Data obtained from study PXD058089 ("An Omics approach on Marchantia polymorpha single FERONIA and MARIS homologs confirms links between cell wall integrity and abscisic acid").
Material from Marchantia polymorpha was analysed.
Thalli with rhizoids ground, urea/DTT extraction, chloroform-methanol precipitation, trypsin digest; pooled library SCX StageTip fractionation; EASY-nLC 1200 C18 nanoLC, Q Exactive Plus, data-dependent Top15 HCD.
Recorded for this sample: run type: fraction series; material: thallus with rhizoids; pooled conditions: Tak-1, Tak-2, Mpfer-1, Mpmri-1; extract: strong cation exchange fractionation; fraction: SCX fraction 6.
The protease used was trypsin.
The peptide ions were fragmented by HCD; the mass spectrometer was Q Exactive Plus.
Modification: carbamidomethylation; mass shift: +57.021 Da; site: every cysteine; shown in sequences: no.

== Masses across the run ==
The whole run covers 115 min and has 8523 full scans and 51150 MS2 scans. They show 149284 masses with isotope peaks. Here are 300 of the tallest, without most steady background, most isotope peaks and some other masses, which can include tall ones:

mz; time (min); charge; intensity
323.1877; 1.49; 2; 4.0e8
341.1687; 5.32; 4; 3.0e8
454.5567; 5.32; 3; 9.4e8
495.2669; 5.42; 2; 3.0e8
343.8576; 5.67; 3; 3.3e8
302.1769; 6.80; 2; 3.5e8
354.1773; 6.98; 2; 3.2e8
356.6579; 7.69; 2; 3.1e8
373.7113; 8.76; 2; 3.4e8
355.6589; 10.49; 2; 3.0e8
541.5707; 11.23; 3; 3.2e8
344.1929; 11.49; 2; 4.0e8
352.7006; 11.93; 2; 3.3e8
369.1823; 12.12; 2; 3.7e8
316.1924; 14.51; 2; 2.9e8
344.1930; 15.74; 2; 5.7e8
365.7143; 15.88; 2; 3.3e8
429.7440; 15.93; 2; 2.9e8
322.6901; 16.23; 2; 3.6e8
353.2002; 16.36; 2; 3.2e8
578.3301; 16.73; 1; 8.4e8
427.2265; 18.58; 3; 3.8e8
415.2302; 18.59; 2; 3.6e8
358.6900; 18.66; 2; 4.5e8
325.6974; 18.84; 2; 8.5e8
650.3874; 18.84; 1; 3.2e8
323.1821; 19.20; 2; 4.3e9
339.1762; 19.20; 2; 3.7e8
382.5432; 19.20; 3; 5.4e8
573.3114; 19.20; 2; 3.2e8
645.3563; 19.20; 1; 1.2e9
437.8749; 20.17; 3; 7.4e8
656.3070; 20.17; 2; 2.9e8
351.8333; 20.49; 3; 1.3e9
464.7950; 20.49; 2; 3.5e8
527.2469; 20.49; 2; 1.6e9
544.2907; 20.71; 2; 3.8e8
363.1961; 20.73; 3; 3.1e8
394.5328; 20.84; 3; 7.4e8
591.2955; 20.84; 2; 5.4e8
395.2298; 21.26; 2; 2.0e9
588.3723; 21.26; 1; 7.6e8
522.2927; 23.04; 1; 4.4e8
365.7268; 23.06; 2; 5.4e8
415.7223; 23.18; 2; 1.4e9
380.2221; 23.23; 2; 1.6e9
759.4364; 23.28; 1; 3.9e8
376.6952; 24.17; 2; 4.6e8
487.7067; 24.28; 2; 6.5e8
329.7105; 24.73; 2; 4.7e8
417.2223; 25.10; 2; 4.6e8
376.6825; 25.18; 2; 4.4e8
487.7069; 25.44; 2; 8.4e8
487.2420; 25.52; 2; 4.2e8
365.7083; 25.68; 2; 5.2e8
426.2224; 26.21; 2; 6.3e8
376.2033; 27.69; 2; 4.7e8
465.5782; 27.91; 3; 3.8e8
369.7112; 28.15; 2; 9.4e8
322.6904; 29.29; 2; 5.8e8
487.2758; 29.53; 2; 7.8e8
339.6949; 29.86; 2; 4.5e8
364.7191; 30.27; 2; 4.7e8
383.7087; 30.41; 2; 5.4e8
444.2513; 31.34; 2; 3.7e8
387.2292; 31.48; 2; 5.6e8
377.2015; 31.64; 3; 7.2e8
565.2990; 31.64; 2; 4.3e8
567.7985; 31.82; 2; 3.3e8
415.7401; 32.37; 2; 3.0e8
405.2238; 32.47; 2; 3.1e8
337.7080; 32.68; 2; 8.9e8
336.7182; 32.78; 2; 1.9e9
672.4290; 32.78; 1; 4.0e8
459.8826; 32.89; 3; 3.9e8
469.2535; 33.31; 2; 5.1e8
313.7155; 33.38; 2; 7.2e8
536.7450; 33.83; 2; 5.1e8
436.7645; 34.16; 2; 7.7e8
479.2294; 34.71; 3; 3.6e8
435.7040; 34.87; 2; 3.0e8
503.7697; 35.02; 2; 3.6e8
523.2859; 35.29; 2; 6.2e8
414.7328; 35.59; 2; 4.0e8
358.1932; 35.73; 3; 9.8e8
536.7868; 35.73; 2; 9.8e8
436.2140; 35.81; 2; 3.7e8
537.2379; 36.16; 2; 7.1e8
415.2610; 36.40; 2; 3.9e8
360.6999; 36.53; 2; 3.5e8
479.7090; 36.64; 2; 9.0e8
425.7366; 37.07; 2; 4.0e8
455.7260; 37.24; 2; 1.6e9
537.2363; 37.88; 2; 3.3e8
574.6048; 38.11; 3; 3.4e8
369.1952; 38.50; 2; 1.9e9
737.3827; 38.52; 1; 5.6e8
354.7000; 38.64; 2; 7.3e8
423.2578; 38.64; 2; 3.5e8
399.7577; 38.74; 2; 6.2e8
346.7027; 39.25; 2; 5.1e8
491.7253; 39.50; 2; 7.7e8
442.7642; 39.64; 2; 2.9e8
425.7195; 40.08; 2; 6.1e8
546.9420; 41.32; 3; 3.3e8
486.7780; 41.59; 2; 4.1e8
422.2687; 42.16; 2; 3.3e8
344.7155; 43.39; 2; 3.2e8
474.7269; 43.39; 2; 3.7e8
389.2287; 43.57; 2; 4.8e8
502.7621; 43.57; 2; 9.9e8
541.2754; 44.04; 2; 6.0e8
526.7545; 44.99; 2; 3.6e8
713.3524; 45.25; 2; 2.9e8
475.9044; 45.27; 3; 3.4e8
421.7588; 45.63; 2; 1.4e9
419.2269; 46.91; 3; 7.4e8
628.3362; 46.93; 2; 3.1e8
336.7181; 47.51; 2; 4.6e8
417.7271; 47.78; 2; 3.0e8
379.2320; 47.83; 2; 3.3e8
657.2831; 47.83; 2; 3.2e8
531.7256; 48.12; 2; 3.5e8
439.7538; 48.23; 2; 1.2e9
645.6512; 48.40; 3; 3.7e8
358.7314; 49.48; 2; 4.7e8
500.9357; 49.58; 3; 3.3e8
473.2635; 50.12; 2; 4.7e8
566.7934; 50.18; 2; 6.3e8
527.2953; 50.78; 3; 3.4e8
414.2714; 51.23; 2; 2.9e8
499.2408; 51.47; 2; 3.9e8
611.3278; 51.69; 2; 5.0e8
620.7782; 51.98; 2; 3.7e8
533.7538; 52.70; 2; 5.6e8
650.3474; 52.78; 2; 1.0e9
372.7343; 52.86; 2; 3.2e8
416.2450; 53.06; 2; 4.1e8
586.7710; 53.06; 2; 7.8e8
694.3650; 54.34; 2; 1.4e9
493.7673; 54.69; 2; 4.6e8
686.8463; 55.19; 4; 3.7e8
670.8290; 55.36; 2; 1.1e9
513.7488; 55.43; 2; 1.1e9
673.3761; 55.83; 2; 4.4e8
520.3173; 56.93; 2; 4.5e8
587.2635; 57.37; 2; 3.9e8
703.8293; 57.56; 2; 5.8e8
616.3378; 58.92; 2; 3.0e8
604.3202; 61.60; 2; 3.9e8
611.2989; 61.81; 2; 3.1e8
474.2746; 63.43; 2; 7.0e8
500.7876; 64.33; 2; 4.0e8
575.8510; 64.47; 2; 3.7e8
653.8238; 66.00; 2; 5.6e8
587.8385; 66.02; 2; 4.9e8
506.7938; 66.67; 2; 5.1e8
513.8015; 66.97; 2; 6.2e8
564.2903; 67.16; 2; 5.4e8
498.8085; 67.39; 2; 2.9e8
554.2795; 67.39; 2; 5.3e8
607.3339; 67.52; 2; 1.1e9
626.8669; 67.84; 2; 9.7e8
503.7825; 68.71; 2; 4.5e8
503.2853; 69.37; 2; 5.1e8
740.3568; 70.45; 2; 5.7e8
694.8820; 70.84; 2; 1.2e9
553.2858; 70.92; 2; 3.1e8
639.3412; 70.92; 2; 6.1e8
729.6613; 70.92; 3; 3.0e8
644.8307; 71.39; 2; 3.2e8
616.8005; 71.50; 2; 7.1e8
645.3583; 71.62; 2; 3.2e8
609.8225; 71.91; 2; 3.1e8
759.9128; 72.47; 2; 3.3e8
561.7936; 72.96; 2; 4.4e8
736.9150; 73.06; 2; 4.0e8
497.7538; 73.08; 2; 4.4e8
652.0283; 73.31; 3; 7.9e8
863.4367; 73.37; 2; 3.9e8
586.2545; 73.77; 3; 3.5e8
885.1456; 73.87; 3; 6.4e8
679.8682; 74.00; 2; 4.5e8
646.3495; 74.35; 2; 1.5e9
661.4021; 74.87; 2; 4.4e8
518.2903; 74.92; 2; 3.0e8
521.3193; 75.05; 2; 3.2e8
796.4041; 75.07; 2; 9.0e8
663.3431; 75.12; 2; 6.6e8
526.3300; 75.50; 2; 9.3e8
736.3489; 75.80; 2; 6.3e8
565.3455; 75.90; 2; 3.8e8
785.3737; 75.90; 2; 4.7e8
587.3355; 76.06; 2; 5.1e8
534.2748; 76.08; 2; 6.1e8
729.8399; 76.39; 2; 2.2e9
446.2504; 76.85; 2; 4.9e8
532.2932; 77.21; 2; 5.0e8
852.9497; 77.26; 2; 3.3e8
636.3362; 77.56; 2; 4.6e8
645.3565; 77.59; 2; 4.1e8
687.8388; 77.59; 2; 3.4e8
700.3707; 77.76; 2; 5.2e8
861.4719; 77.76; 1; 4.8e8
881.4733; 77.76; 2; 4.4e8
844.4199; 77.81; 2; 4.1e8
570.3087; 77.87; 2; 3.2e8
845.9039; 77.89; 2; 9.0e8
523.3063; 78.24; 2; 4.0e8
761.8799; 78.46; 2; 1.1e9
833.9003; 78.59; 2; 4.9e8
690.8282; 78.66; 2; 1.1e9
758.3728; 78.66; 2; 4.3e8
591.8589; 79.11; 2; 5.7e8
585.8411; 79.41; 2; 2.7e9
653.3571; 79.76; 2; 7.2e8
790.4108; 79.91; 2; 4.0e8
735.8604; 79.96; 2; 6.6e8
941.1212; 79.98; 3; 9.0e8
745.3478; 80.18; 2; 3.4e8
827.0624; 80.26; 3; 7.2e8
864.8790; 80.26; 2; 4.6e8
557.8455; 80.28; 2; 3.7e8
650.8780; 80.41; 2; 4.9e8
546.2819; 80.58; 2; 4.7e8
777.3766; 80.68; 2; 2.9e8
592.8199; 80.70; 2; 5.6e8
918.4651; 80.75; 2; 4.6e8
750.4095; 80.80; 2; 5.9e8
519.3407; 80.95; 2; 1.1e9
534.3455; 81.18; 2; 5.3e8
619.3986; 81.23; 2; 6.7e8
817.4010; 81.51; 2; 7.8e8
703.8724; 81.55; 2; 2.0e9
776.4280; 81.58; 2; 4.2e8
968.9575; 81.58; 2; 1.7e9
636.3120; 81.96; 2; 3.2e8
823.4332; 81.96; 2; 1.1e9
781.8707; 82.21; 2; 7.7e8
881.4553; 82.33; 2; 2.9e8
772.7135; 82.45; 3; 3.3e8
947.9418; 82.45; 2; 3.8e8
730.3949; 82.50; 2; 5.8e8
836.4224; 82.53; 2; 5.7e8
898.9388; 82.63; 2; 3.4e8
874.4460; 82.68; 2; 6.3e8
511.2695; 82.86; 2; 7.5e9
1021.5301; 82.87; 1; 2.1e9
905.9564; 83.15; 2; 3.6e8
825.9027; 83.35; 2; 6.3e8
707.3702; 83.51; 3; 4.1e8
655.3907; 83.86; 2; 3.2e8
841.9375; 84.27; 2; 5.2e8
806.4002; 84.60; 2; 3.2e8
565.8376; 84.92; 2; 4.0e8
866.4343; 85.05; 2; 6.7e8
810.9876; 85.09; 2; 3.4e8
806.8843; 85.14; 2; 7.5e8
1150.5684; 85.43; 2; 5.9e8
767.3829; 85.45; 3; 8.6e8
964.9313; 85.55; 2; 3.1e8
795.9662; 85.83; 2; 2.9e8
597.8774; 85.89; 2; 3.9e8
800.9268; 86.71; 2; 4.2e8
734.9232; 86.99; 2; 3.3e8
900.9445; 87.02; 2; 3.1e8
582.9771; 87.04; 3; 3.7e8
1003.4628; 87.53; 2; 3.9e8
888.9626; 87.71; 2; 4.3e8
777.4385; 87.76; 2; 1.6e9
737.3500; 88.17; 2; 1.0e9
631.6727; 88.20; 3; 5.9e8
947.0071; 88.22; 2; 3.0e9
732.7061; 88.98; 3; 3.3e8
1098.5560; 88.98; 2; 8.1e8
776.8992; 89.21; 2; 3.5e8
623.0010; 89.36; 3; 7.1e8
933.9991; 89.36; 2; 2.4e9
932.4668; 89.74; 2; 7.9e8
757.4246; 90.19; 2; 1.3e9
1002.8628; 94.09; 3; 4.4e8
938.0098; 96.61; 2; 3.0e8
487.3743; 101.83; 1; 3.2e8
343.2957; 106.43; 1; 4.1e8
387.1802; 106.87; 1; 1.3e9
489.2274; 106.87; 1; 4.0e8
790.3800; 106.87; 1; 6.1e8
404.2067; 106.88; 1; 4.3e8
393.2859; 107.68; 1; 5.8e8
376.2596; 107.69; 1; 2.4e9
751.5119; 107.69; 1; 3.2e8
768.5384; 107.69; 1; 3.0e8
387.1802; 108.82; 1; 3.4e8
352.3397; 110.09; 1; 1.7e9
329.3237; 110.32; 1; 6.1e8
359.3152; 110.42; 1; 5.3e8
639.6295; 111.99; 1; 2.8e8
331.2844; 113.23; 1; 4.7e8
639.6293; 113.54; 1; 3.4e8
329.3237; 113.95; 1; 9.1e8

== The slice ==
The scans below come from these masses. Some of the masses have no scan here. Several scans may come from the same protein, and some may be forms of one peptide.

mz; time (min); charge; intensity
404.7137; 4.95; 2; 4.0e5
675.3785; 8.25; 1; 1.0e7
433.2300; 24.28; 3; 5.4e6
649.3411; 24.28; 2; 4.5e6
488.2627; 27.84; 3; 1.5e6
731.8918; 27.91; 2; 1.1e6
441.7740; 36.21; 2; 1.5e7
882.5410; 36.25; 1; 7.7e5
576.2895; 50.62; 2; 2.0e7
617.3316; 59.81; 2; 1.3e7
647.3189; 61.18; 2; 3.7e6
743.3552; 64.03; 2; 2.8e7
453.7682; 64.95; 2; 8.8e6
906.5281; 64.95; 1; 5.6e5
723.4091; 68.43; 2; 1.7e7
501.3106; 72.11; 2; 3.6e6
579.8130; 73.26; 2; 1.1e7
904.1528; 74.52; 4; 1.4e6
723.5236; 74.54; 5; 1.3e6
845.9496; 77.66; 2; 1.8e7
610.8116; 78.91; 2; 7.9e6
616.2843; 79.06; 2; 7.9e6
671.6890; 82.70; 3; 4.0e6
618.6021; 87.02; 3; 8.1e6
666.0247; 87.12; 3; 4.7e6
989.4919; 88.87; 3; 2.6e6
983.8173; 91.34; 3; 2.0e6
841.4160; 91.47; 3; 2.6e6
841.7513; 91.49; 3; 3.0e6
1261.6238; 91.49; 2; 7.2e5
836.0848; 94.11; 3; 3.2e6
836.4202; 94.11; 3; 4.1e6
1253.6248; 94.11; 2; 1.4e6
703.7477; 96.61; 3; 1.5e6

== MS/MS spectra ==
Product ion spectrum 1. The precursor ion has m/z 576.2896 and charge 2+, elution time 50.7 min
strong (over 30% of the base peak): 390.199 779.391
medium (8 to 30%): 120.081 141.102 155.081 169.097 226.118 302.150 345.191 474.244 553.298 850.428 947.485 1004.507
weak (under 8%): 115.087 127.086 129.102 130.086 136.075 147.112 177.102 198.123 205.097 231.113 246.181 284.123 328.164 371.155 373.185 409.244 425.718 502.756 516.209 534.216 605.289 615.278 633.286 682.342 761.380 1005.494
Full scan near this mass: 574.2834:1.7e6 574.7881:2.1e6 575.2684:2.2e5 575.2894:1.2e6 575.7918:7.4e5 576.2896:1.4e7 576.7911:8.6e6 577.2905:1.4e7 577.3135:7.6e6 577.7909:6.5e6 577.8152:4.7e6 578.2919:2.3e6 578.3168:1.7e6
Suggested sequence: FGPAPEGSYVK
How sure: confident, 99%
Fragment matches:
- imm. F, 120.081
- int. GP-CO, 127.086
- y1-H2O+, 129.102
- y1-NH3+, 130.086
- imm. Y, 136.075
- int. PA-CO, 141.102
- y1+, 147.112
- int. GP, 155.081
- int. PA, 169.097
- a2+, 177.102
- b2+, 205.097
- int. GPA, 226.118
- y2+, 246.181
- int. PEG, 284.123
- b3+, 302.150
- a4+, 345.191
- int. PEGS, 371.155
- b4+, 373.185
- y7++, 390.199
- y3+, 409.244
- y8++, 425.718
- y9++, 474.244
- y10++, 502.756
- int. PEGSY, 534.216
- y5+, 553.298
- int. PEGSYV, 633.286
- y6+, 682.342
- y7-H2O+, 761.380
- y7+, 779.391
- y8+, 850.428
- y9+, 947.485
- y10+, 1004.507

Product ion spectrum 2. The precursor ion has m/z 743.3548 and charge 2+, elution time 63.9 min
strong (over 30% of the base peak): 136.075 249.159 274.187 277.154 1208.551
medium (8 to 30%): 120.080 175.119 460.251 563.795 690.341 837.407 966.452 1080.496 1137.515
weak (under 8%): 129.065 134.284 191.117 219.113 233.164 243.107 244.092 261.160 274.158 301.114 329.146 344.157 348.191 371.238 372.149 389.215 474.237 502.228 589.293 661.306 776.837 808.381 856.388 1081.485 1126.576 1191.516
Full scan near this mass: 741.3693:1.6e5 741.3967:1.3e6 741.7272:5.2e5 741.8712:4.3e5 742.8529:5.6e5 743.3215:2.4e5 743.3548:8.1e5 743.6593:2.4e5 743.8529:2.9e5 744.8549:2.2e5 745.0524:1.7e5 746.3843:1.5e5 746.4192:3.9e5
Suggested sequence: YIAGNEFTEADVR as its M+1 isotope
How sure: confident, 99%
Fragment matches:
- imm. F, 120.080
- int. AG, 129.065
- imm. Y, 136.075
- y1+, 175.119
- int. AGN, 243.107
- int. NE, 244.092
- a2+, 249.159
- y2+, 274.187
- b2+, 277.154
- int. GNE, 301.114
- b3+, 348.191
- int. AGNE, 372.149
- y3+, 389.215
- y4+, 460.251
- b5-NH3+, 502.228
- y5+, 589.293
- y6+, 690.341
- y7+, 837.407
- y8+, 966.452
- y9+, 1080.496
- y10+, 1137.515
- y11-NH3+, 1191.516
- y11+, 1208.551

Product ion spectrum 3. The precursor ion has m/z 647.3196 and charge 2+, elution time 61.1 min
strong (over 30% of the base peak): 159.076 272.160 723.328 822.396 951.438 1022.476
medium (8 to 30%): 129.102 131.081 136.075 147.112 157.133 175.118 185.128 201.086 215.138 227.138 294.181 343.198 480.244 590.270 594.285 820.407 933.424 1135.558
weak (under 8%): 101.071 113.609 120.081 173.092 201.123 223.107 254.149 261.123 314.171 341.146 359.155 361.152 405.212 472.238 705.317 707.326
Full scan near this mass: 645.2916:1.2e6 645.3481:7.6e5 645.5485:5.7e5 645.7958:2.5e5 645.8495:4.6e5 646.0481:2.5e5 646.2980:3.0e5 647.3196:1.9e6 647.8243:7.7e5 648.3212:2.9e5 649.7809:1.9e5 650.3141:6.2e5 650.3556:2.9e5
Suggested sequence: SAIAEVENGEFK
How sure: confident, 99%
Fragment matches:
- imm. F, 120.081
- y1-H2O+, 129.102
- a2+, 131.081
- y1+, 147.112
- int. AI-CO, 157.133
- b2+, 159.076
- int. AE-CO, 173.092
- int. AI, 185.128
- int. AE, 201.086
- b3-H2O+, 254.149
- b3+, 272.160
- y2+, 294.181
- int. IAE, 314.171
- b4+, 343.198
- y3-H2O+, 405.212
- b5+, 472.238
- y4+, 480.244
- y5+, 594.285
- y6-H2O+, 705.317
- y6+, 723.328
- y7+, 822.396
- y8-H2O+, 933.424
- y8+, 951.438
- y9+, 1022.476
- y10+, 1135.558

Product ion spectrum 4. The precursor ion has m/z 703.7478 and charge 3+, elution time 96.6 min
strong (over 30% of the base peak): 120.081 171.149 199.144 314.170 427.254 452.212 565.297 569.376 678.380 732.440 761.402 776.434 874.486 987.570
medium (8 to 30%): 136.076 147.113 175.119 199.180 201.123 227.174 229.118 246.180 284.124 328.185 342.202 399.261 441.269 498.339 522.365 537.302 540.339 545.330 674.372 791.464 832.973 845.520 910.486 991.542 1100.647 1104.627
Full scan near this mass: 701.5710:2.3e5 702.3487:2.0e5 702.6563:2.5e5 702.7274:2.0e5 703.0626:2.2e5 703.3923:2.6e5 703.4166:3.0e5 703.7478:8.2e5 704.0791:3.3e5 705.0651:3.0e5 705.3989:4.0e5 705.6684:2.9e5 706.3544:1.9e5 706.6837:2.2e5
Suggested sequence: unassigned

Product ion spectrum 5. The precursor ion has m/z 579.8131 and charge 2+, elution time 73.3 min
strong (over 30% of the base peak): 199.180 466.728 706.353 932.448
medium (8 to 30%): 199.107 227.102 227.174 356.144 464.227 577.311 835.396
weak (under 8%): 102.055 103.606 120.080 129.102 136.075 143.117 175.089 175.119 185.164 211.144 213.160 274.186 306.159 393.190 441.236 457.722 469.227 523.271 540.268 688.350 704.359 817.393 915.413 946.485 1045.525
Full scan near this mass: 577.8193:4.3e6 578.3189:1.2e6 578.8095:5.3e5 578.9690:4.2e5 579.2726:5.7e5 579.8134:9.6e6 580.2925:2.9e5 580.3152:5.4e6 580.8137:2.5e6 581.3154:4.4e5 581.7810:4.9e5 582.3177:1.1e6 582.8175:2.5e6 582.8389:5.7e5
Suggested sequence: ILPEEIASMR
How sure: confident, 99%
Fragment matches:
- imm. E, 102.055
- y1+, 175.119
- int. PE-CO, 199.107
- a2+, 199.180
- int. LP, 211.144
- int. PE, 227.102
- b2+, 227.174
- y2+, 306.159
- int. PEE, 356.144
- y3+, 393.190
- y8-H2O++, 457.722
- y4+, 464.227
- y8++, 466.728
- int. LPEE, 469.227
- y9++, 523.271
- int. PEEIA, 540.268
- y5+, 577.311
- y6+, 706.353
- y7+, 835.396
- y8-NH3+, 915.413
- y8+, 932.448
- y9+, 1045.525

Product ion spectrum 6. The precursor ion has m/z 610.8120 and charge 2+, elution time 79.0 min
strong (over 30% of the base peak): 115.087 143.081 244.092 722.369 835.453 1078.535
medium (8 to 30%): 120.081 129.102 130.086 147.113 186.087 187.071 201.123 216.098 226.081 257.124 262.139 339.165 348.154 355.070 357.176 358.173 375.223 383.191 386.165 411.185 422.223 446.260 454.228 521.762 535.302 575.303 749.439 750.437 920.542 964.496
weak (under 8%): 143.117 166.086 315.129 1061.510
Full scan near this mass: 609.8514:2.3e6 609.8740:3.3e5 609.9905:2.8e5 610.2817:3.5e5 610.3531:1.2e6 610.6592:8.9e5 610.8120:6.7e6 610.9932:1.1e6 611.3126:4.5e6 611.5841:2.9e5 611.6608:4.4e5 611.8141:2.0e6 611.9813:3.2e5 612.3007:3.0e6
Suggested sequence: AANELFEALDK
How sure: confident, 99%
Fragment matches:
- a2+, 115.087
- imm. F, 120.081
- y1-H2O+, 129.102
- y1-NH3+, 130.086
- b2+, 143.081
- y1+, 147.113
- int. AN, 186.087
- int. NE-CO, 216.098
- int. NE-H2O, 226.081
- int. NE, 244.092
- b3+, 257.124
- y2+, 262.139
- int. ANE, 315.129
- int. NEL-H2O, 339.165
- int. FEA, 348.154
- int. NEL, 357.176
- a4+, 358.173
- y3+, 375.223
- b4+, 386.165
- y4+, 446.260
- y5+, 575.303
- y6+, 722.369
- y7+, 835.453
- y8+, 964.496
- y9-NH3+, 1061.510
- y9+, 1078.535

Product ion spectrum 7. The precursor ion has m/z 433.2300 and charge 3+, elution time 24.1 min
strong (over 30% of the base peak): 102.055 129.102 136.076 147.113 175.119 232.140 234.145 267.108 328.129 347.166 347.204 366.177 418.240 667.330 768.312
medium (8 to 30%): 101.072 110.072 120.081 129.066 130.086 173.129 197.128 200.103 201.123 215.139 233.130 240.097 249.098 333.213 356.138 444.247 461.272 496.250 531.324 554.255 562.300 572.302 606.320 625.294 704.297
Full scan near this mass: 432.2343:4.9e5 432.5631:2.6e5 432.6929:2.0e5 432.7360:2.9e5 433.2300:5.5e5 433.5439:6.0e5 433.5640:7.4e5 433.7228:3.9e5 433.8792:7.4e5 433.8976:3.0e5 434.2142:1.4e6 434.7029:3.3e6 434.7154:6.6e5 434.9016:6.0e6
Suggested sequence: EHVLTEQQVSK
How sure: confident, 99%
Fragment matches:
- imm. Q, 101.072
- a1+, 102.055
- imm. H, 110.072
- y1-H2O+, 129.102
- y1-NH3+, 130.086
- y1+, 147.113
- y2+, 234.145
- b2-H2O+, 249.098
- b2+, 267.108
- y3+, 333.213
- b3+, 366.177
- y4-NH3+, 444.247
- y4+, 461.272
- b5-H2O+, 562.300
- y5-NH3+, 572.302
Probable co-eluting peptide: M[+15.9949]AHPEGELATAR/3 at m/z 433.54, with y1+ 175.119, y3+ 347.204, b3+ 356.138, y4+ 418.240, y5+ 531.324

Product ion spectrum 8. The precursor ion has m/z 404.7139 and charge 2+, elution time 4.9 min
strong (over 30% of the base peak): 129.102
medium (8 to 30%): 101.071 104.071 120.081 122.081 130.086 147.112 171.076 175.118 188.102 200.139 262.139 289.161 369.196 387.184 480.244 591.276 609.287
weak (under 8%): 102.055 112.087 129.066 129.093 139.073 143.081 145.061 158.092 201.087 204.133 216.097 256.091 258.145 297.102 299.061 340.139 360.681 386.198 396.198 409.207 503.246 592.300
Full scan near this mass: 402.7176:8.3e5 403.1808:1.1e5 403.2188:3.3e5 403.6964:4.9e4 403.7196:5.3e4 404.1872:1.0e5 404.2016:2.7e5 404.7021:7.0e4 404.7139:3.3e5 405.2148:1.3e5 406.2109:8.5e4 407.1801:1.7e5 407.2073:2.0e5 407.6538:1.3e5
Suggested sequence: AKEAFDK
How sure: confident, 99%
Fragment matches:
- imm. E, 102.055
- imm. F, 120.081
- y1-H2O+, 129.102
- y1-NH3+, 130.086
- y1+, 147.112
- b2+, 200.139
- y2+, 262.139
- y6-NH3++, 360.681
- y6++, 369.196
- prec-NH3++, 396.198
- y3+, 409.207
- y4+, 480.244
- y5-H2O+, 591.276
- y5+, 609.287

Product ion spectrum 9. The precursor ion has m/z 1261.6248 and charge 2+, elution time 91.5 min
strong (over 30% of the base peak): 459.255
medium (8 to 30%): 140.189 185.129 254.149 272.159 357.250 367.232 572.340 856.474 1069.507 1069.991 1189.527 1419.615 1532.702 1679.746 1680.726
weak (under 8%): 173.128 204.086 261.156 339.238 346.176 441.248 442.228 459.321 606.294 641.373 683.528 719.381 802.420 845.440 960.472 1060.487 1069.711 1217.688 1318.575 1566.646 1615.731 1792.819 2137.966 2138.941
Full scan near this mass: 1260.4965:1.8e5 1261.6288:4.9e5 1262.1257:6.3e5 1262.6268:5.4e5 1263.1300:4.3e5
Suggested sequence: IASIPTFLM[+15.9949]LTENDDSADIPTNK
How sure: confident, 99%
Fragment matches:
- b2+, 185.129
- b3-H2O+, 254.149
- y2+, 261.156
- b3+, 272.159
- int. PTF, 346.176
- b4-H2O+, 367.232
- y4-H2O+, 441.248
- y4-NH3+, 442.228
- y4+, 459.255
- y5+, 572.340
- int. PTFLM[+15.9949], 606.294
- int. PTFLM[+15.9949]L, 719.381
- y8+, 845.440
- y9+, 960.472
- y19-H2O++, 1060.487
- y19++, 1069.507
- y11+, 1189.527
- y12+, 1318.575
- y13+, 1419.615
- y14+, 1532.702
- y15+, 1679.746
- y16+, 1792.819
- y19+, 2137.966

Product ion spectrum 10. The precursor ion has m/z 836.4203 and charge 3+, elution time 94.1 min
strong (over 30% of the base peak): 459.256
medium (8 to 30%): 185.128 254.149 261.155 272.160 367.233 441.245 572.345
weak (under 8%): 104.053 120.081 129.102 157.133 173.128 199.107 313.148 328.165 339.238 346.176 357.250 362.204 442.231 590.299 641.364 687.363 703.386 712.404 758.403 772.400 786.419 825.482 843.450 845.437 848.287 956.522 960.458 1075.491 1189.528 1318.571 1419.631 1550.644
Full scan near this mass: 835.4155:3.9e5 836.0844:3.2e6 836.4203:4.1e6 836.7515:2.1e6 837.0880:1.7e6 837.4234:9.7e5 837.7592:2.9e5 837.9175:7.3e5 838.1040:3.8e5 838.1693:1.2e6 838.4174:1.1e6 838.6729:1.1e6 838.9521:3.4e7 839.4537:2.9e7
Suggested sequence: IASIPTFLMLTENDDSADIPTNK as its M+1 isotope
How sure: confident, 99%
Fragment matches:
- imm. M, 104.053
- imm. F, 120.081
- y1-H2O+, 129.102
- a2+, 157.133
- b2+, 185.128
- int. PT, 199.107
- b3-H2O+, 254.149
- y2+, 261.155
- b3+, 272.160
- int. PTN, 313.148
- int. PTF-H2O, 328.165
- int. PTF, 346.176
- y3+, 362.204
- b4-H2O+, 367.233
- y4-H2O+, 441.245
- y4-NH3+, 442.231
- y4+, 459.256
- y5+, 572.345
- int. PTFLM, 590.299
- y6+, 687.363
- int. PTFLML, 703.386
- b7-H2O+, 712.404
- y7+, 758.403
- b8-H2O+, 825.482
- y8+, 845.437
- b9-H2O+, 956.522
- y9+, 960.458
- y10+, 1075.491
- y11+, 1189.528
- y12+, 1318.571
- y13+, 1419.631

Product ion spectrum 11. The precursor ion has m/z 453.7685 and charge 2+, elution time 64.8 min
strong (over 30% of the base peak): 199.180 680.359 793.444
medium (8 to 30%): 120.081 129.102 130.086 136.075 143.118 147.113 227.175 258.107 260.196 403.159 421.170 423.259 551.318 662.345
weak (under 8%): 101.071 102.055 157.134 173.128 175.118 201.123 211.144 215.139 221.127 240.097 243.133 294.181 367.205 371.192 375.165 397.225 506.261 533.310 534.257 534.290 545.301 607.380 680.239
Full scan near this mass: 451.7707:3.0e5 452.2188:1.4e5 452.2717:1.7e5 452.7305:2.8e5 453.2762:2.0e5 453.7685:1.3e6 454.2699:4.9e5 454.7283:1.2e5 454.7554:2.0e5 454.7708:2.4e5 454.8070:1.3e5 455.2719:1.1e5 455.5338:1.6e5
Suggested sequence: LLEQYLK
How sure: confident, 99%
Fragment matches:
- imm. Q, 101.071
- imm. E, 102.055
- y1-H2O+, 129.102
- y1-NH3+, 130.086
- imm. Y, 136.075
- y1+, 147.113
- a2+, 199.180
- int. LE-CO, 215.139
- b2+, 227.175
- int. EQ-H2O, 240.097
- int. LE, 243.133
- int. EQ, 258.107
- y2+, 260.196
- int. LEQ, 371.192
- y6++, 397.225
- int. EQY-H2O, 403.159
- int. EQY, 421.170
- y3+, 423.259
- y4-H2O+, 533.310
- int. LEQY, 534.257
- y4-NH3+, 534.290
- y4+, 551.318
- y5-H2O+, 662.345
- y5+, 680.359
- y6+, 793.444

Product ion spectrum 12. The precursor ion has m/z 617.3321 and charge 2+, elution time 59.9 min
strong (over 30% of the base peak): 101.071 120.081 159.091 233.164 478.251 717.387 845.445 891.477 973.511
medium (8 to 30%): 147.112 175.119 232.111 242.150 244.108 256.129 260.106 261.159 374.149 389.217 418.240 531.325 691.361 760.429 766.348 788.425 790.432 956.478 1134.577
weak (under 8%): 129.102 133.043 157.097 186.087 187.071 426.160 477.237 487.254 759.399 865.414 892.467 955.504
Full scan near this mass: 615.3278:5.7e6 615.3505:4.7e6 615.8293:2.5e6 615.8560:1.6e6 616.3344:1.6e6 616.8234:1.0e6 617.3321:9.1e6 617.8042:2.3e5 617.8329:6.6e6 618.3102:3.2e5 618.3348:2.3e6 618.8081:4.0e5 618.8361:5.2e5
Suggested sequence: FIQGAGELGSVR
How sure: confident, 99%
Fragment matches:
- imm. Q, 101.071
- imm. F, 120.081
- y1+, 175.119
- int. QG, 186.087
- int. GE, 187.071
- a2+, 233.164
- int. IQ, 242.150
- b2+, 261.159
- b3+, 389.217
- y4+, 418.240
- y10-H2O++, 478.251
- y10++, 487.254
- y5+, 531.325
- y7+, 717.387
- y8+, 788.425
- y9+, 845.445
- y10-NH3+, 956.478
- y10+, 973.511

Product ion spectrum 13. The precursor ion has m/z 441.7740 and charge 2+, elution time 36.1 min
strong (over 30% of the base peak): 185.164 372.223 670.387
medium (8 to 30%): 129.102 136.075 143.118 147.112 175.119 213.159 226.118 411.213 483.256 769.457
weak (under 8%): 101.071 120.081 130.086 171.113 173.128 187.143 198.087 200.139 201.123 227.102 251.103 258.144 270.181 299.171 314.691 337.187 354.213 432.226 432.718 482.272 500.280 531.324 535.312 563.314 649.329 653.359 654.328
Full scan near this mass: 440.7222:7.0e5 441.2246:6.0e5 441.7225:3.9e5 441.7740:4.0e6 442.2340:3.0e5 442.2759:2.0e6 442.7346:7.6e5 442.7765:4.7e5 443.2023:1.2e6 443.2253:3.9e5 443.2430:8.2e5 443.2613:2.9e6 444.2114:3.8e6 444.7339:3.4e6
Suggested sequence: LVGLQPQK
How sure: confident, 99%
Fragment matches:
- imm. Q, 101.071
- y1-H2O+, 129.102
- y1-NH3+, 130.086
- int. GL-CO, 143.118
- y1+, 147.112
- int. GL, 171.113
- a2+, 185.164
- b2+, 213.159
- int. QP, 226.118
- y2-NH3+, 258.144
- b3+, 270.181
- int. GLQ, 299.171
- y3-H2O+, 354.213
- y3+, 372.223
- y4-H2O+, 482.272
- y4-NH3+, 483.256
- y4+, 500.280
- y6-NH3+, 653.359
- y6+, 670.387
- y7+, 769.457

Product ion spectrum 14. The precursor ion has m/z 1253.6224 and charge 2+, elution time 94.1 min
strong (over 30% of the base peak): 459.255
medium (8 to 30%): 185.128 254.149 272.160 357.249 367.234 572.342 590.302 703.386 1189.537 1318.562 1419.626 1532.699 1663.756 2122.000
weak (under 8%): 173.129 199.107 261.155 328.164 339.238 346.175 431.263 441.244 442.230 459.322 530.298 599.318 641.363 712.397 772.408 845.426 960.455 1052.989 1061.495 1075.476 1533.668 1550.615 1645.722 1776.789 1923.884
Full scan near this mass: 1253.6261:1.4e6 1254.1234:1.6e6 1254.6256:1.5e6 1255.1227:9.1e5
Compared with scan 9, the neutral mass is about 16.00 Da lighter. The peaks in common include that scan's y4+, y5+, y8+, y9+, y11+, y12+, y13+ and y14+. Moved by the same mass, divided by the ion's charge: that scan's y15+ to 1663.756, y19+ to 2122.000, y19++ to 1061.495.
Suggested sequence: IASIPTFLMLTENDDSADIPTNK
How sure: confident, 99%
Fragment matches:
- b2+, 185.128
- int. PT, 199.107
- b3-H2O+, 254.149
- y2+, 261.155
- b3+, 272.160
- int. PTF-H2O, 328.164
- int. PTF, 346.175
- b4-H2O+, 367.234
- y4-H2O+, 441.244
- y4-NH3+, 442.230
- y4+, 459.255
- y5+, 572.342
- int. PTFLM, 590.302
- int. PTFLML, 703.386
- b7-H2O+, 712.397
- y8+, 845.426
- y9+, 960.455
- y19-NH3++, 1052.989
- y19++, 1061.495
- y10+, 1075.476
- y11+, 1189.537
- y12+, 1318.562
- y13+, 1419.626
- y14+, 1532.699
- y15-H2O+, 1645.722
- y15+, 1663.756
- y17+, 1923.884
- y19+, 2122.000

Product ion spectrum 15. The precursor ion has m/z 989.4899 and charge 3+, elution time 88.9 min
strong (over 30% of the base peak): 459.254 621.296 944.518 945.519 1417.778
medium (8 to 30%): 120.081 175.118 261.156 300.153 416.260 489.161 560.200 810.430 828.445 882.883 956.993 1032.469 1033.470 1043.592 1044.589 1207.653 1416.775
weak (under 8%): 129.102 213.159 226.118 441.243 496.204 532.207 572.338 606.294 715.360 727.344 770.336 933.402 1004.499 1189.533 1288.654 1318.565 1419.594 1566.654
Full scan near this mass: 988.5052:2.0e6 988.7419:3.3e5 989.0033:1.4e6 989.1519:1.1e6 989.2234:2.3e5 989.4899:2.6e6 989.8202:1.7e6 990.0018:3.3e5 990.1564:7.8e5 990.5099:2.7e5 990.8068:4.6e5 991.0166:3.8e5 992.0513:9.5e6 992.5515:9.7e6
Suggested sequence: EADKIASIPTFLM[+15.9949]LTENDDSADIPTNK as its M+1 isotope
How sure: fairly confident, 90%
Fragment matches:
- imm. F, 120.081
- y1-H2O+, 129.102
- y2+, 261.156
- int. ADI, 300.153
- y4-H2O+, 441.243
- y4+, 459.254
- y5+, 572.338
- int. PTFLM[+15.9949], 606.294
- b7+, 715.360
- b8-H2O+, 810.430
- b8+, 828.445
- y11+, 1189.533
- y12+, 1318.565

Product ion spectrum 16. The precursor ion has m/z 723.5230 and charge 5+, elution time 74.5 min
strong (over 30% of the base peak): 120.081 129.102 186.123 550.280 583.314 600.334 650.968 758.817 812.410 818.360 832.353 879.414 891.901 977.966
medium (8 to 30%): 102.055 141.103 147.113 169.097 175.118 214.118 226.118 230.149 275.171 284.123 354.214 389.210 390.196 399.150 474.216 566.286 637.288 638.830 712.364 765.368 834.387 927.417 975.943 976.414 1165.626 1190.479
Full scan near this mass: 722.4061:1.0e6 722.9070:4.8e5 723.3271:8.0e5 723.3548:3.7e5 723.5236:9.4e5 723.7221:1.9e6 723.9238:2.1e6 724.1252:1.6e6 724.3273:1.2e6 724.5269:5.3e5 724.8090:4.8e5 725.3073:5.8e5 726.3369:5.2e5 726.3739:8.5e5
Suggested sequence: TKEDPTDEHYGWGFPADDEEEPGAKPDPLN[+0.9840]GAK
How sure: fairly confident, 85%
Fragment matches:
- imm. E, 102.055
- imm. F, 120.081
- y1-H2O+, 129.102
- int. PA-CO, 141.103
- y1+, 147.113
- int. PA, 169.097
- int. PGA, 226.118
- b2+, 230.149
- y3+, 275.171
- int. PAD, 284.123
- int. PGAK, 354.214
- y12+++, 389.210
- y4+, 390.196
- int. PADD, 399.150
- b4+, 474.216
- y12++, 583.314
- y6+, 600.334
- y13-H2O++, 638.830
- y19+++, 650.968
- y14++, 712.364
- b13++, 758.817
- y8+, 812.410
- b14++, 832.353
- y16++, 834.387
- y17++, 891.901
- y18++, 927.417
- y19++, 975.943
- y12+, 1165.626

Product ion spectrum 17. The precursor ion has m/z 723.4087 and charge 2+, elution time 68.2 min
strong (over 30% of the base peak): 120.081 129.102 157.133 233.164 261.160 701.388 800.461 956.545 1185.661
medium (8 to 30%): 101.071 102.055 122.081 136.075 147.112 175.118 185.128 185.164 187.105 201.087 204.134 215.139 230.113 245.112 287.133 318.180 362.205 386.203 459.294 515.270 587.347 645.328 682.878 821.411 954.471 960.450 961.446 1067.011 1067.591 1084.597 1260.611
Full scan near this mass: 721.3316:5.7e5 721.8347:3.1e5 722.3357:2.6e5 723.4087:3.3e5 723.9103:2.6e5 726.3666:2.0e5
Suggested sequence: FLTQGVVNQAQLK
How sure: confident, 99%
Fragment matches:
- imm. Q, 101.071
- imm. F, 120.081
- y1-H2O+, 129.102
- y1+, 147.112
- int. LT, 215.139
- int. TQ, 230.113
- a2+, 233.164
- b2+, 261.160
- int. TQG, 287.133
- b3+, 362.205
- int. TQGV, 386.203
- y4+, 459.294
- y5+, 587.347
- y6+, 701.388
- y7+, 800.461
- y9+, 956.545
- y10-NH3+, 1067.591
- y10+, 1084.597
- y11+, 1185.661

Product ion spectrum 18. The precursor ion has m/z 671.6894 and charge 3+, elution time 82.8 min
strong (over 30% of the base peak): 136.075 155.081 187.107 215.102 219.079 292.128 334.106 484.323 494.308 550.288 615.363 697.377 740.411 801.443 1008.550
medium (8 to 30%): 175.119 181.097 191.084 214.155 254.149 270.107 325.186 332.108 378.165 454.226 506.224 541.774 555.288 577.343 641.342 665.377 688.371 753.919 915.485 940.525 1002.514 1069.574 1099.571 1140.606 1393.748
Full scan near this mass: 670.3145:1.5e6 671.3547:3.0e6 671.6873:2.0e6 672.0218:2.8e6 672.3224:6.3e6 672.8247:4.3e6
Suggested sequence: DVYQIPGVAETVVM[+15.9949]PHIK as its M+1 isotope
How sure: confident, 99%
Fragment matches:
- imm. Y, 136.075
- a2+, 187.107
- b2+, 215.102
- int. PGV, 254.149
- int. PGVA, 325.186
- b3+, 378.165
- int. PGVAE, 454.226
- y4+, 494.308
- b4+, 506.224
- y5-CH4SO+, 577.343
- y5+, 641.342
- y13-CH4SO++, 665.377
- y13-H2O++, 688.371
- y13++, 697.377
- y6+, 740.411
- y14++, 753.919
- y8+, 940.525
- y9+, 1069.574
- y10+, 1140.606
- y13+, 1393.748

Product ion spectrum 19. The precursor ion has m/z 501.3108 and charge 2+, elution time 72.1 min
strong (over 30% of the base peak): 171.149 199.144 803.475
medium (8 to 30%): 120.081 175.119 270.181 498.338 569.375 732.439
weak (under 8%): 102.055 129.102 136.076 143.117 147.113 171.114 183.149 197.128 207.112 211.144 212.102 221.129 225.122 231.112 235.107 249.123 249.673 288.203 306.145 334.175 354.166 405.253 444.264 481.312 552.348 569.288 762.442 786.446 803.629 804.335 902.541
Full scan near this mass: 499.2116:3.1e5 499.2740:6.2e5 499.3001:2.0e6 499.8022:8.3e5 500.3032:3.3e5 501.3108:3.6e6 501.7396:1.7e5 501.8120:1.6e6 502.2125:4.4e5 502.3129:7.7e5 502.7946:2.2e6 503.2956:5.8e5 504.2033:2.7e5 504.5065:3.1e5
Suggested sequence: VVAYAPLLR
How sure: confident, 99%
Fragment matches:
- imm. Y, 136.076
- int. VA-CO, 143.117
- int. VA, 171.114
- a2+, 171.149
- y1+, 175.119
- int. PL-CO, 183.149
- b2+, 199.144
- int. AY-CO, 207.112
- int. PL, 211.144
- int. AY, 235.107
- y4++, 249.673
- b3+, 270.181
- y2+, 288.203
- int. AYA, 306.145
- int. VAY, 334.175
- y4-NH3+, 481.312
- y4+, 498.338
- y5-NH3+, 552.348
- y5+, 569.375
- y6+, 732.439
- y7-NH3+, 786.446
- y7+, 803.475
- y8+, 902.541

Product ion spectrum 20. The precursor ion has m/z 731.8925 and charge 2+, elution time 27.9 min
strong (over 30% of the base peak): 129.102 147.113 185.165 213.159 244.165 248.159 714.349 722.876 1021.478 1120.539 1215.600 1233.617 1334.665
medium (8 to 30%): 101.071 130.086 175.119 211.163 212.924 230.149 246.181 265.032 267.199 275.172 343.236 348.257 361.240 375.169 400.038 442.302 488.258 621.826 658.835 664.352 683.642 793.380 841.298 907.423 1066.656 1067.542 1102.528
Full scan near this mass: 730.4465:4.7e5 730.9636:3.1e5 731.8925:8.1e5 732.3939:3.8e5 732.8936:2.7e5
Suggested sequence: KTIVNNESSEITK
How sure: confident, 99%
Fragment matches:
- y1-H2O+, 129.102
- y1-NH3+, 130.086
- y1+, 147.113
- int. IV-CO, 185.165
- int. IV, 213.159
- b2+, 230.149
- y2+, 248.159
- b3+, 343.236
- y3+, 361.240
- b4+, 442.302
- b12++, 658.835
- y6+, 664.352
- prec-H2O++, 722.876
- y7+, 793.380
- y8+, 907.423
- y9+, 1021.478
- b10+, 1102.528
- y10+, 1120.539
- b11+, 1215.600
- y11+, 1233.617
- y12+, 1334.665

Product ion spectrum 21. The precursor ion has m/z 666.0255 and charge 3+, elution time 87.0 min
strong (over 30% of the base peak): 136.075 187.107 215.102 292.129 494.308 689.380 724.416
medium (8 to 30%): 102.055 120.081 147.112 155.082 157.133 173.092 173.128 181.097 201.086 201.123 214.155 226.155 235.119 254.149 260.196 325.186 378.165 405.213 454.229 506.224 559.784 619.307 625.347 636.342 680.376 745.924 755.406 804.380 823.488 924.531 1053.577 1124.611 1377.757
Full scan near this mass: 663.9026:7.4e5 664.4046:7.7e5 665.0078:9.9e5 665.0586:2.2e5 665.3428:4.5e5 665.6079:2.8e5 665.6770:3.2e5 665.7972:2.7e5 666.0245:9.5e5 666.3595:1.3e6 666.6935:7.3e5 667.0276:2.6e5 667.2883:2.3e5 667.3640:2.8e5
Suggested sequence: DVYQIPGVAETVVMPHIK
How sure: confident, 99%
Fragment matches:
- imm. E, 102.055
- imm. Y, 136.075
- y1+, 147.112
- int. PG, 155.082
- int. AE-CO, 173.092
- int. TV-CO, 173.128
- a2+, 187.107
- int. AE, 201.086
- int. TV, 201.123
- b2+, 215.102
- int. PH, 235.119
- int. PGV, 254.149
- y2+, 260.196
- int. YQ, 292.129
- int. PGVA, 325.186
- b3+, 378.165
- int. YQI, 405.213
- int. PGVAE, 454.229
- y4+, 494.308
- b4+, 506.224
- b5+, 619.307
- y5+, 625.347
- y13-H2O++, 680.376
- y13++, 689.380
- y6+, 724.416
- y14++, 745.924
- y7+, 823.488
- y8+, 924.531
- y9+, 1053.577
- y10+, 1124.611
- y13+, 1377.757

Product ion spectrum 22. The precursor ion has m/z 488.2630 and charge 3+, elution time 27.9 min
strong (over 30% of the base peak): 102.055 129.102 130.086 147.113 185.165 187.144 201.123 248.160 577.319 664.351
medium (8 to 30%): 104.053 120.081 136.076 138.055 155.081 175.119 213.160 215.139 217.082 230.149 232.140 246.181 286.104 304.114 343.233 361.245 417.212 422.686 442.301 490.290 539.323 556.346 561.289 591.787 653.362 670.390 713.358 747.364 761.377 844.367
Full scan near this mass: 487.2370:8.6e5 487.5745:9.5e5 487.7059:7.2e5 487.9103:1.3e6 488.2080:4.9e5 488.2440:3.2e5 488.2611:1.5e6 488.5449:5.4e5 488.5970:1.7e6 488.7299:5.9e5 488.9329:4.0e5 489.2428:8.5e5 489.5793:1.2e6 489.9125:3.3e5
Same neutral mass as scan 20, in a different charge state and at about the same time. Recurring here: scan 20's b2+, b3+, b4+, y1+, y2+, y3+ and y6+.
Suggested sequence: KTIVNNESSEITK
How sure: confident, 99%
Fragment matches:
- imm. E, 102.055
- y1-H2O+, 129.102
- y1-NH3+, 130.086
- y1+, 147.113
- int. IV-CO, 185.165
- int. TI-CO, 187.144
- int. IV, 213.160
- int. TI, 215.139
- int. ES, 217.082
- b2+, 230.149
- y2+, 248.160
- int. ESS-H2O, 286.104
- int. ESS, 304.114
- b3+, 343.233
- y3+, 361.245
- b4+, 442.301
- y4+, 490.290
- b5-NH3+, 539.323
- b5+, 556.346
- y5+, 577.319
- b6-NH3+, 653.362
- y6+, 664.351
- b6+, 670.390

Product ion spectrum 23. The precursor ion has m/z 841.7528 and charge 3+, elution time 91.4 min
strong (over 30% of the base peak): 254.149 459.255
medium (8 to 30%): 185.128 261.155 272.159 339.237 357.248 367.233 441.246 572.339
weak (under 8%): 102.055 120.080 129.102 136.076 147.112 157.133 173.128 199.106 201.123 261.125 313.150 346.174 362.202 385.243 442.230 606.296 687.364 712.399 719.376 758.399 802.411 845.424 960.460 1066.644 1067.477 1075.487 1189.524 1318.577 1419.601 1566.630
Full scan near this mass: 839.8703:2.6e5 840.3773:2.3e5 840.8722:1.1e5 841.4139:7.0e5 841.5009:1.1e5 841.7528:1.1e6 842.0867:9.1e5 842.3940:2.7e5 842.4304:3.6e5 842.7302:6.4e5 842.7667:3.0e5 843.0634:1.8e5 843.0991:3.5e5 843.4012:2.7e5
Suggested sequence: IASIPTFLM[+15.9949]LTENDDSADIPTNK as its M+1 isotope
How sure: confident, 99%
Fragment matches:
- imm. E, 102.055
- imm. F, 120.080
- y1-H2O+, 129.102
- y1+, 147.112
- a2+, 157.133
- int. SI-CO, 173.128
- b2+, 185.128
- int. PT, 199.106
- int. SI, 201.123
- b3-H2O+, 254.149
- int. LM[+15.9949], 261.125
- y2+, 261.155
- b3+, 272.159
- int. PTN, 313.150
- int. PTF, 346.174
- a4+, 357.248
- y3+, 362.202
- b4-H2O+, 367.233
- b4+, 385.243
- y4-H2O+, 441.246
- y4-NH3+, 442.230
- y4+, 459.255
- y5+, 572.339
- int. PTFLM[+15.9949], 606.296
- y6+, 687.364
- b7-H2O+, 712.399
- int. PTFLM[+15.9949]L, 719.376
- y7+, 758.399
- y9+, 960.460
- y10+, 1075.487
- y11+, 1189.524
- y12+, 1318.577

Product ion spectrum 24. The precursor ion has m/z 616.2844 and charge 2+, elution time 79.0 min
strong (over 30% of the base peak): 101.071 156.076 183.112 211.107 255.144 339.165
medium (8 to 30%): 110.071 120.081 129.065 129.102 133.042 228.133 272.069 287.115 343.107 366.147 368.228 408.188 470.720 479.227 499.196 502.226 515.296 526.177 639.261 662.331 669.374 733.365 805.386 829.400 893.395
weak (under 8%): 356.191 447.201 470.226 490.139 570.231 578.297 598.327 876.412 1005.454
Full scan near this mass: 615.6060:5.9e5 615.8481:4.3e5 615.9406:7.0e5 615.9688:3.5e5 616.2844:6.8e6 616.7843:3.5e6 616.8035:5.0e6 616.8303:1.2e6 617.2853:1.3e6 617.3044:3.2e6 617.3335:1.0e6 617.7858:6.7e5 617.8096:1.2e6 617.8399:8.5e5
Suggested sequence: unknown

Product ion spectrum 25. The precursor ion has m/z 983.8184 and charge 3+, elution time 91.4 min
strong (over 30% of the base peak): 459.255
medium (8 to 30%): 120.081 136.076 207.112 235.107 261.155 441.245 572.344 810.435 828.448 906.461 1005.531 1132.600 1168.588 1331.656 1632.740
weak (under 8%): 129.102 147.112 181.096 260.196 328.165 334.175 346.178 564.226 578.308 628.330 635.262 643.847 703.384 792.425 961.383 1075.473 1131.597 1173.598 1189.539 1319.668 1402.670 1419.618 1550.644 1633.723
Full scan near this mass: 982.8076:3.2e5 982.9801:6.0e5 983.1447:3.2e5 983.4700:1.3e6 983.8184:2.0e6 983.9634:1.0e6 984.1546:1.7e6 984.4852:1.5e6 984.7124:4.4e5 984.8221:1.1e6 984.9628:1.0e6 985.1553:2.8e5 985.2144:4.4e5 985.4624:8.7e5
Against scan 14, this peptide measures about 443.20 Da heavier. The peaks in common include scan 14's y2+, y4+, y5+, y10+, y11+ and y13+. Moved by the same mass: scan 14's b2+ to 628.330 (b6+ here).
Suggested sequence: EADKIASIPTFLMLTENDDSADIPTNK
How sure: fairly confident, 90%
Fragment matches:
- imm. F, 120.081
- y1-H2O+, 129.102
- y1+, 147.112
- y2+, 261.155
- int. MLT, 346.178
- y4-H2O+, 441.245
- y4+, 459.255
- y5+, 572.344
- b11-H2O++, 578.308
- b6+, 628.330
- b12++, 643.847
- int. PTFLML, 703.384
- b8-H2O+, 810.435
- b8+, 828.448
- y10+, 1075.473
- b11+, 1173.598
- y11+, 1189.539
- y13+, 1419.618

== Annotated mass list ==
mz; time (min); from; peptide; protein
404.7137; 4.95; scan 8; AKEAFDK; Serine aminopeptidase S33 domain-containing protein (A0A176W3S4)
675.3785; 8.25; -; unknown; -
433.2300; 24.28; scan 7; EHVLTEQQVSK; Serine aminopeptidase S33 domain-containing protein (A0A176W3S4)
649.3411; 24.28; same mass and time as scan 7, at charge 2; EHVLTEQQVSK; Serine aminopeptidase S33 domain-containing protein (A0A176W3S4)
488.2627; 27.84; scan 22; KTIVNNESSEITK; GST C-terminal domain-containing protein (A0A176VTV8)
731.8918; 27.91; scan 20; KTIVNNESSEITK; GST C-terminal domain-containing protein (A0A176VTV8)
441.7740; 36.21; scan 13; LVGLQPQK; Bet v I/Major latex protein domain-containing protein (A0AAF6BFV9)
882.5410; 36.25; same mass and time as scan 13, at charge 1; LVGLQPQK; Bet v I/Major latex protein domain-containing protein (A0AAF6BFV9)
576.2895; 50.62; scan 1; FGPAPEGSYVK; a variant or close relative of Bet v I/Major latex protein domain-containing protein (A0AAF6BFV9)
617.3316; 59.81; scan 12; FIQGAGELGSVR; Bet v I/Major latex protein domain-containing protein (A0AAF6BFV9)
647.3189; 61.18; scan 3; SAIAEVENGEFK; GST C-terminal domain-containing protein (A0A176VTV8)
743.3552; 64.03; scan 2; YIAGNEFTEADVR as its M+1 isotope; GST C-terminal domain-containing protein (A0A176VTV8)
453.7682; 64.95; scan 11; LLEQYLK; Bet v I/Major latex protein domain-containing protein (A0AAF6BFV9)
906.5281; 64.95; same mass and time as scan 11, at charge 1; LLEQYLK; Bet v I/Major latex protein domain-containing protein (A0AAF6BFV9)
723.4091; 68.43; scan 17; FLTQGVVNQAQLK; Serine aminopeptidase S33 domain-containing protein (A0A176W3S4)
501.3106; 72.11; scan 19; VVAYAPLLR; Serine aminopeptidase S33 domain-containing protein (A0A176W3S4)
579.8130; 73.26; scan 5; ILPEEIASMR; Bet v I/Major latex protein domain-containing protein (A0AAF6BFV9)
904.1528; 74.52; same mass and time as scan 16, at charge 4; TKEDPTDEHYGWGFPADDEEEPGAKPDPLN[+0.9840]GAK; GST C-terminal domain-containing protein (A0A176VTV8)
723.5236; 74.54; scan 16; TKEDPTDEHYGWGFPADDEEEPGAKPDPLN[+0.9840]GAK; GST C-terminal domain-containing protein (A0A176VTV8)
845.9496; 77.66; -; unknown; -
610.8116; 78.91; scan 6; AANELFEALDK; GST C-terminal domain-containing protein (A0A176VTV8)
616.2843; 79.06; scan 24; unknown; -
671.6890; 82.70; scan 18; DVYQIPGVAETVVM[+15.9949]PHIK as its M+1 isotope; GST C-terminal domain-containing protein (A0A176VTV8)
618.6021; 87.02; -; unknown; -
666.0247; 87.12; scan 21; DVYQIPGVAETVVMPHIK; GST C-terminal domain-containing protein (A0A176VTV8)
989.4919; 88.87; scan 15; EADKIASIPTFLM[+15.9949]LTENDDSADIPTNK as its M+1 isotope; Serine aminopeptidase S33 domain-containing protein (A0A176W3S4)
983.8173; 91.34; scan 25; EADKIASIPTFLMLTENDDSADIPTNK; Serine aminopeptidase S33 domain-containing protein (A0A176W3S4)
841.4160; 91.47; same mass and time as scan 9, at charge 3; IASIPTFLM[+15.9949]LTENDDSADIPTNK; Serine aminopeptidase S33 domain-containing protein (A0A176W3S4)
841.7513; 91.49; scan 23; IASIPTFLM[+15.9949]LTENDDSADIPTNK as its M+1 isotope; Serine aminopeptidase S33 domain-containing protein (A0A176W3S4)
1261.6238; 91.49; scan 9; IASIPTFLM[+15.9949]LTENDDSADIPTNK; Serine aminopeptidase S33 domain-containing protein (A0A176W3S4)
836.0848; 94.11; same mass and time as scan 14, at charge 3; IASIPTFLMLTENDDSADIPTNK; Serine aminopeptidase S33 domain-containing protein (A0A176W3S4)
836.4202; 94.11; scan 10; IASIPTFLMLTENDDSADIPTNK as its M+1 isotope; Serine aminopeptidase S33 domain-containing protein (A0A176W3S4)
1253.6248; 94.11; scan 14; IASIPTFLMLTENDDSADIPTNK; Serine aminopeptidase S33 domain-containing protein (A0A176W3S4)
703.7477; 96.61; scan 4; unknown; -

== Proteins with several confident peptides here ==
- Scans 1, 5, 11, 12 and 13: 5 peptides of Bet v I/Major latex protein domain-containing protein (Mp_5g07330, A0AAF6BFV9) or of its close relatives.
- Scans 2, 3, 6, 16, 18, 20, 21 and 22: 6 peptides of GST C-terminal domain-containing protein (AXG93_369s1470, A0A176VTV8). These scans cover residues 56-67, 131-163, 191-203, 259-269, 279-291 and 326-343 of its 381 residues.
- Scans 7, 8, 9, 10, 14, 15, 17, 19, 23 and 25: 6 peptides of Serine aminopeptidase S33 domain-containing protein (AXG93_3137s1070, A0A176W3S4). These scans cover residues 130-147, 349-357, 404-430 and 487-499 of its 513 residues.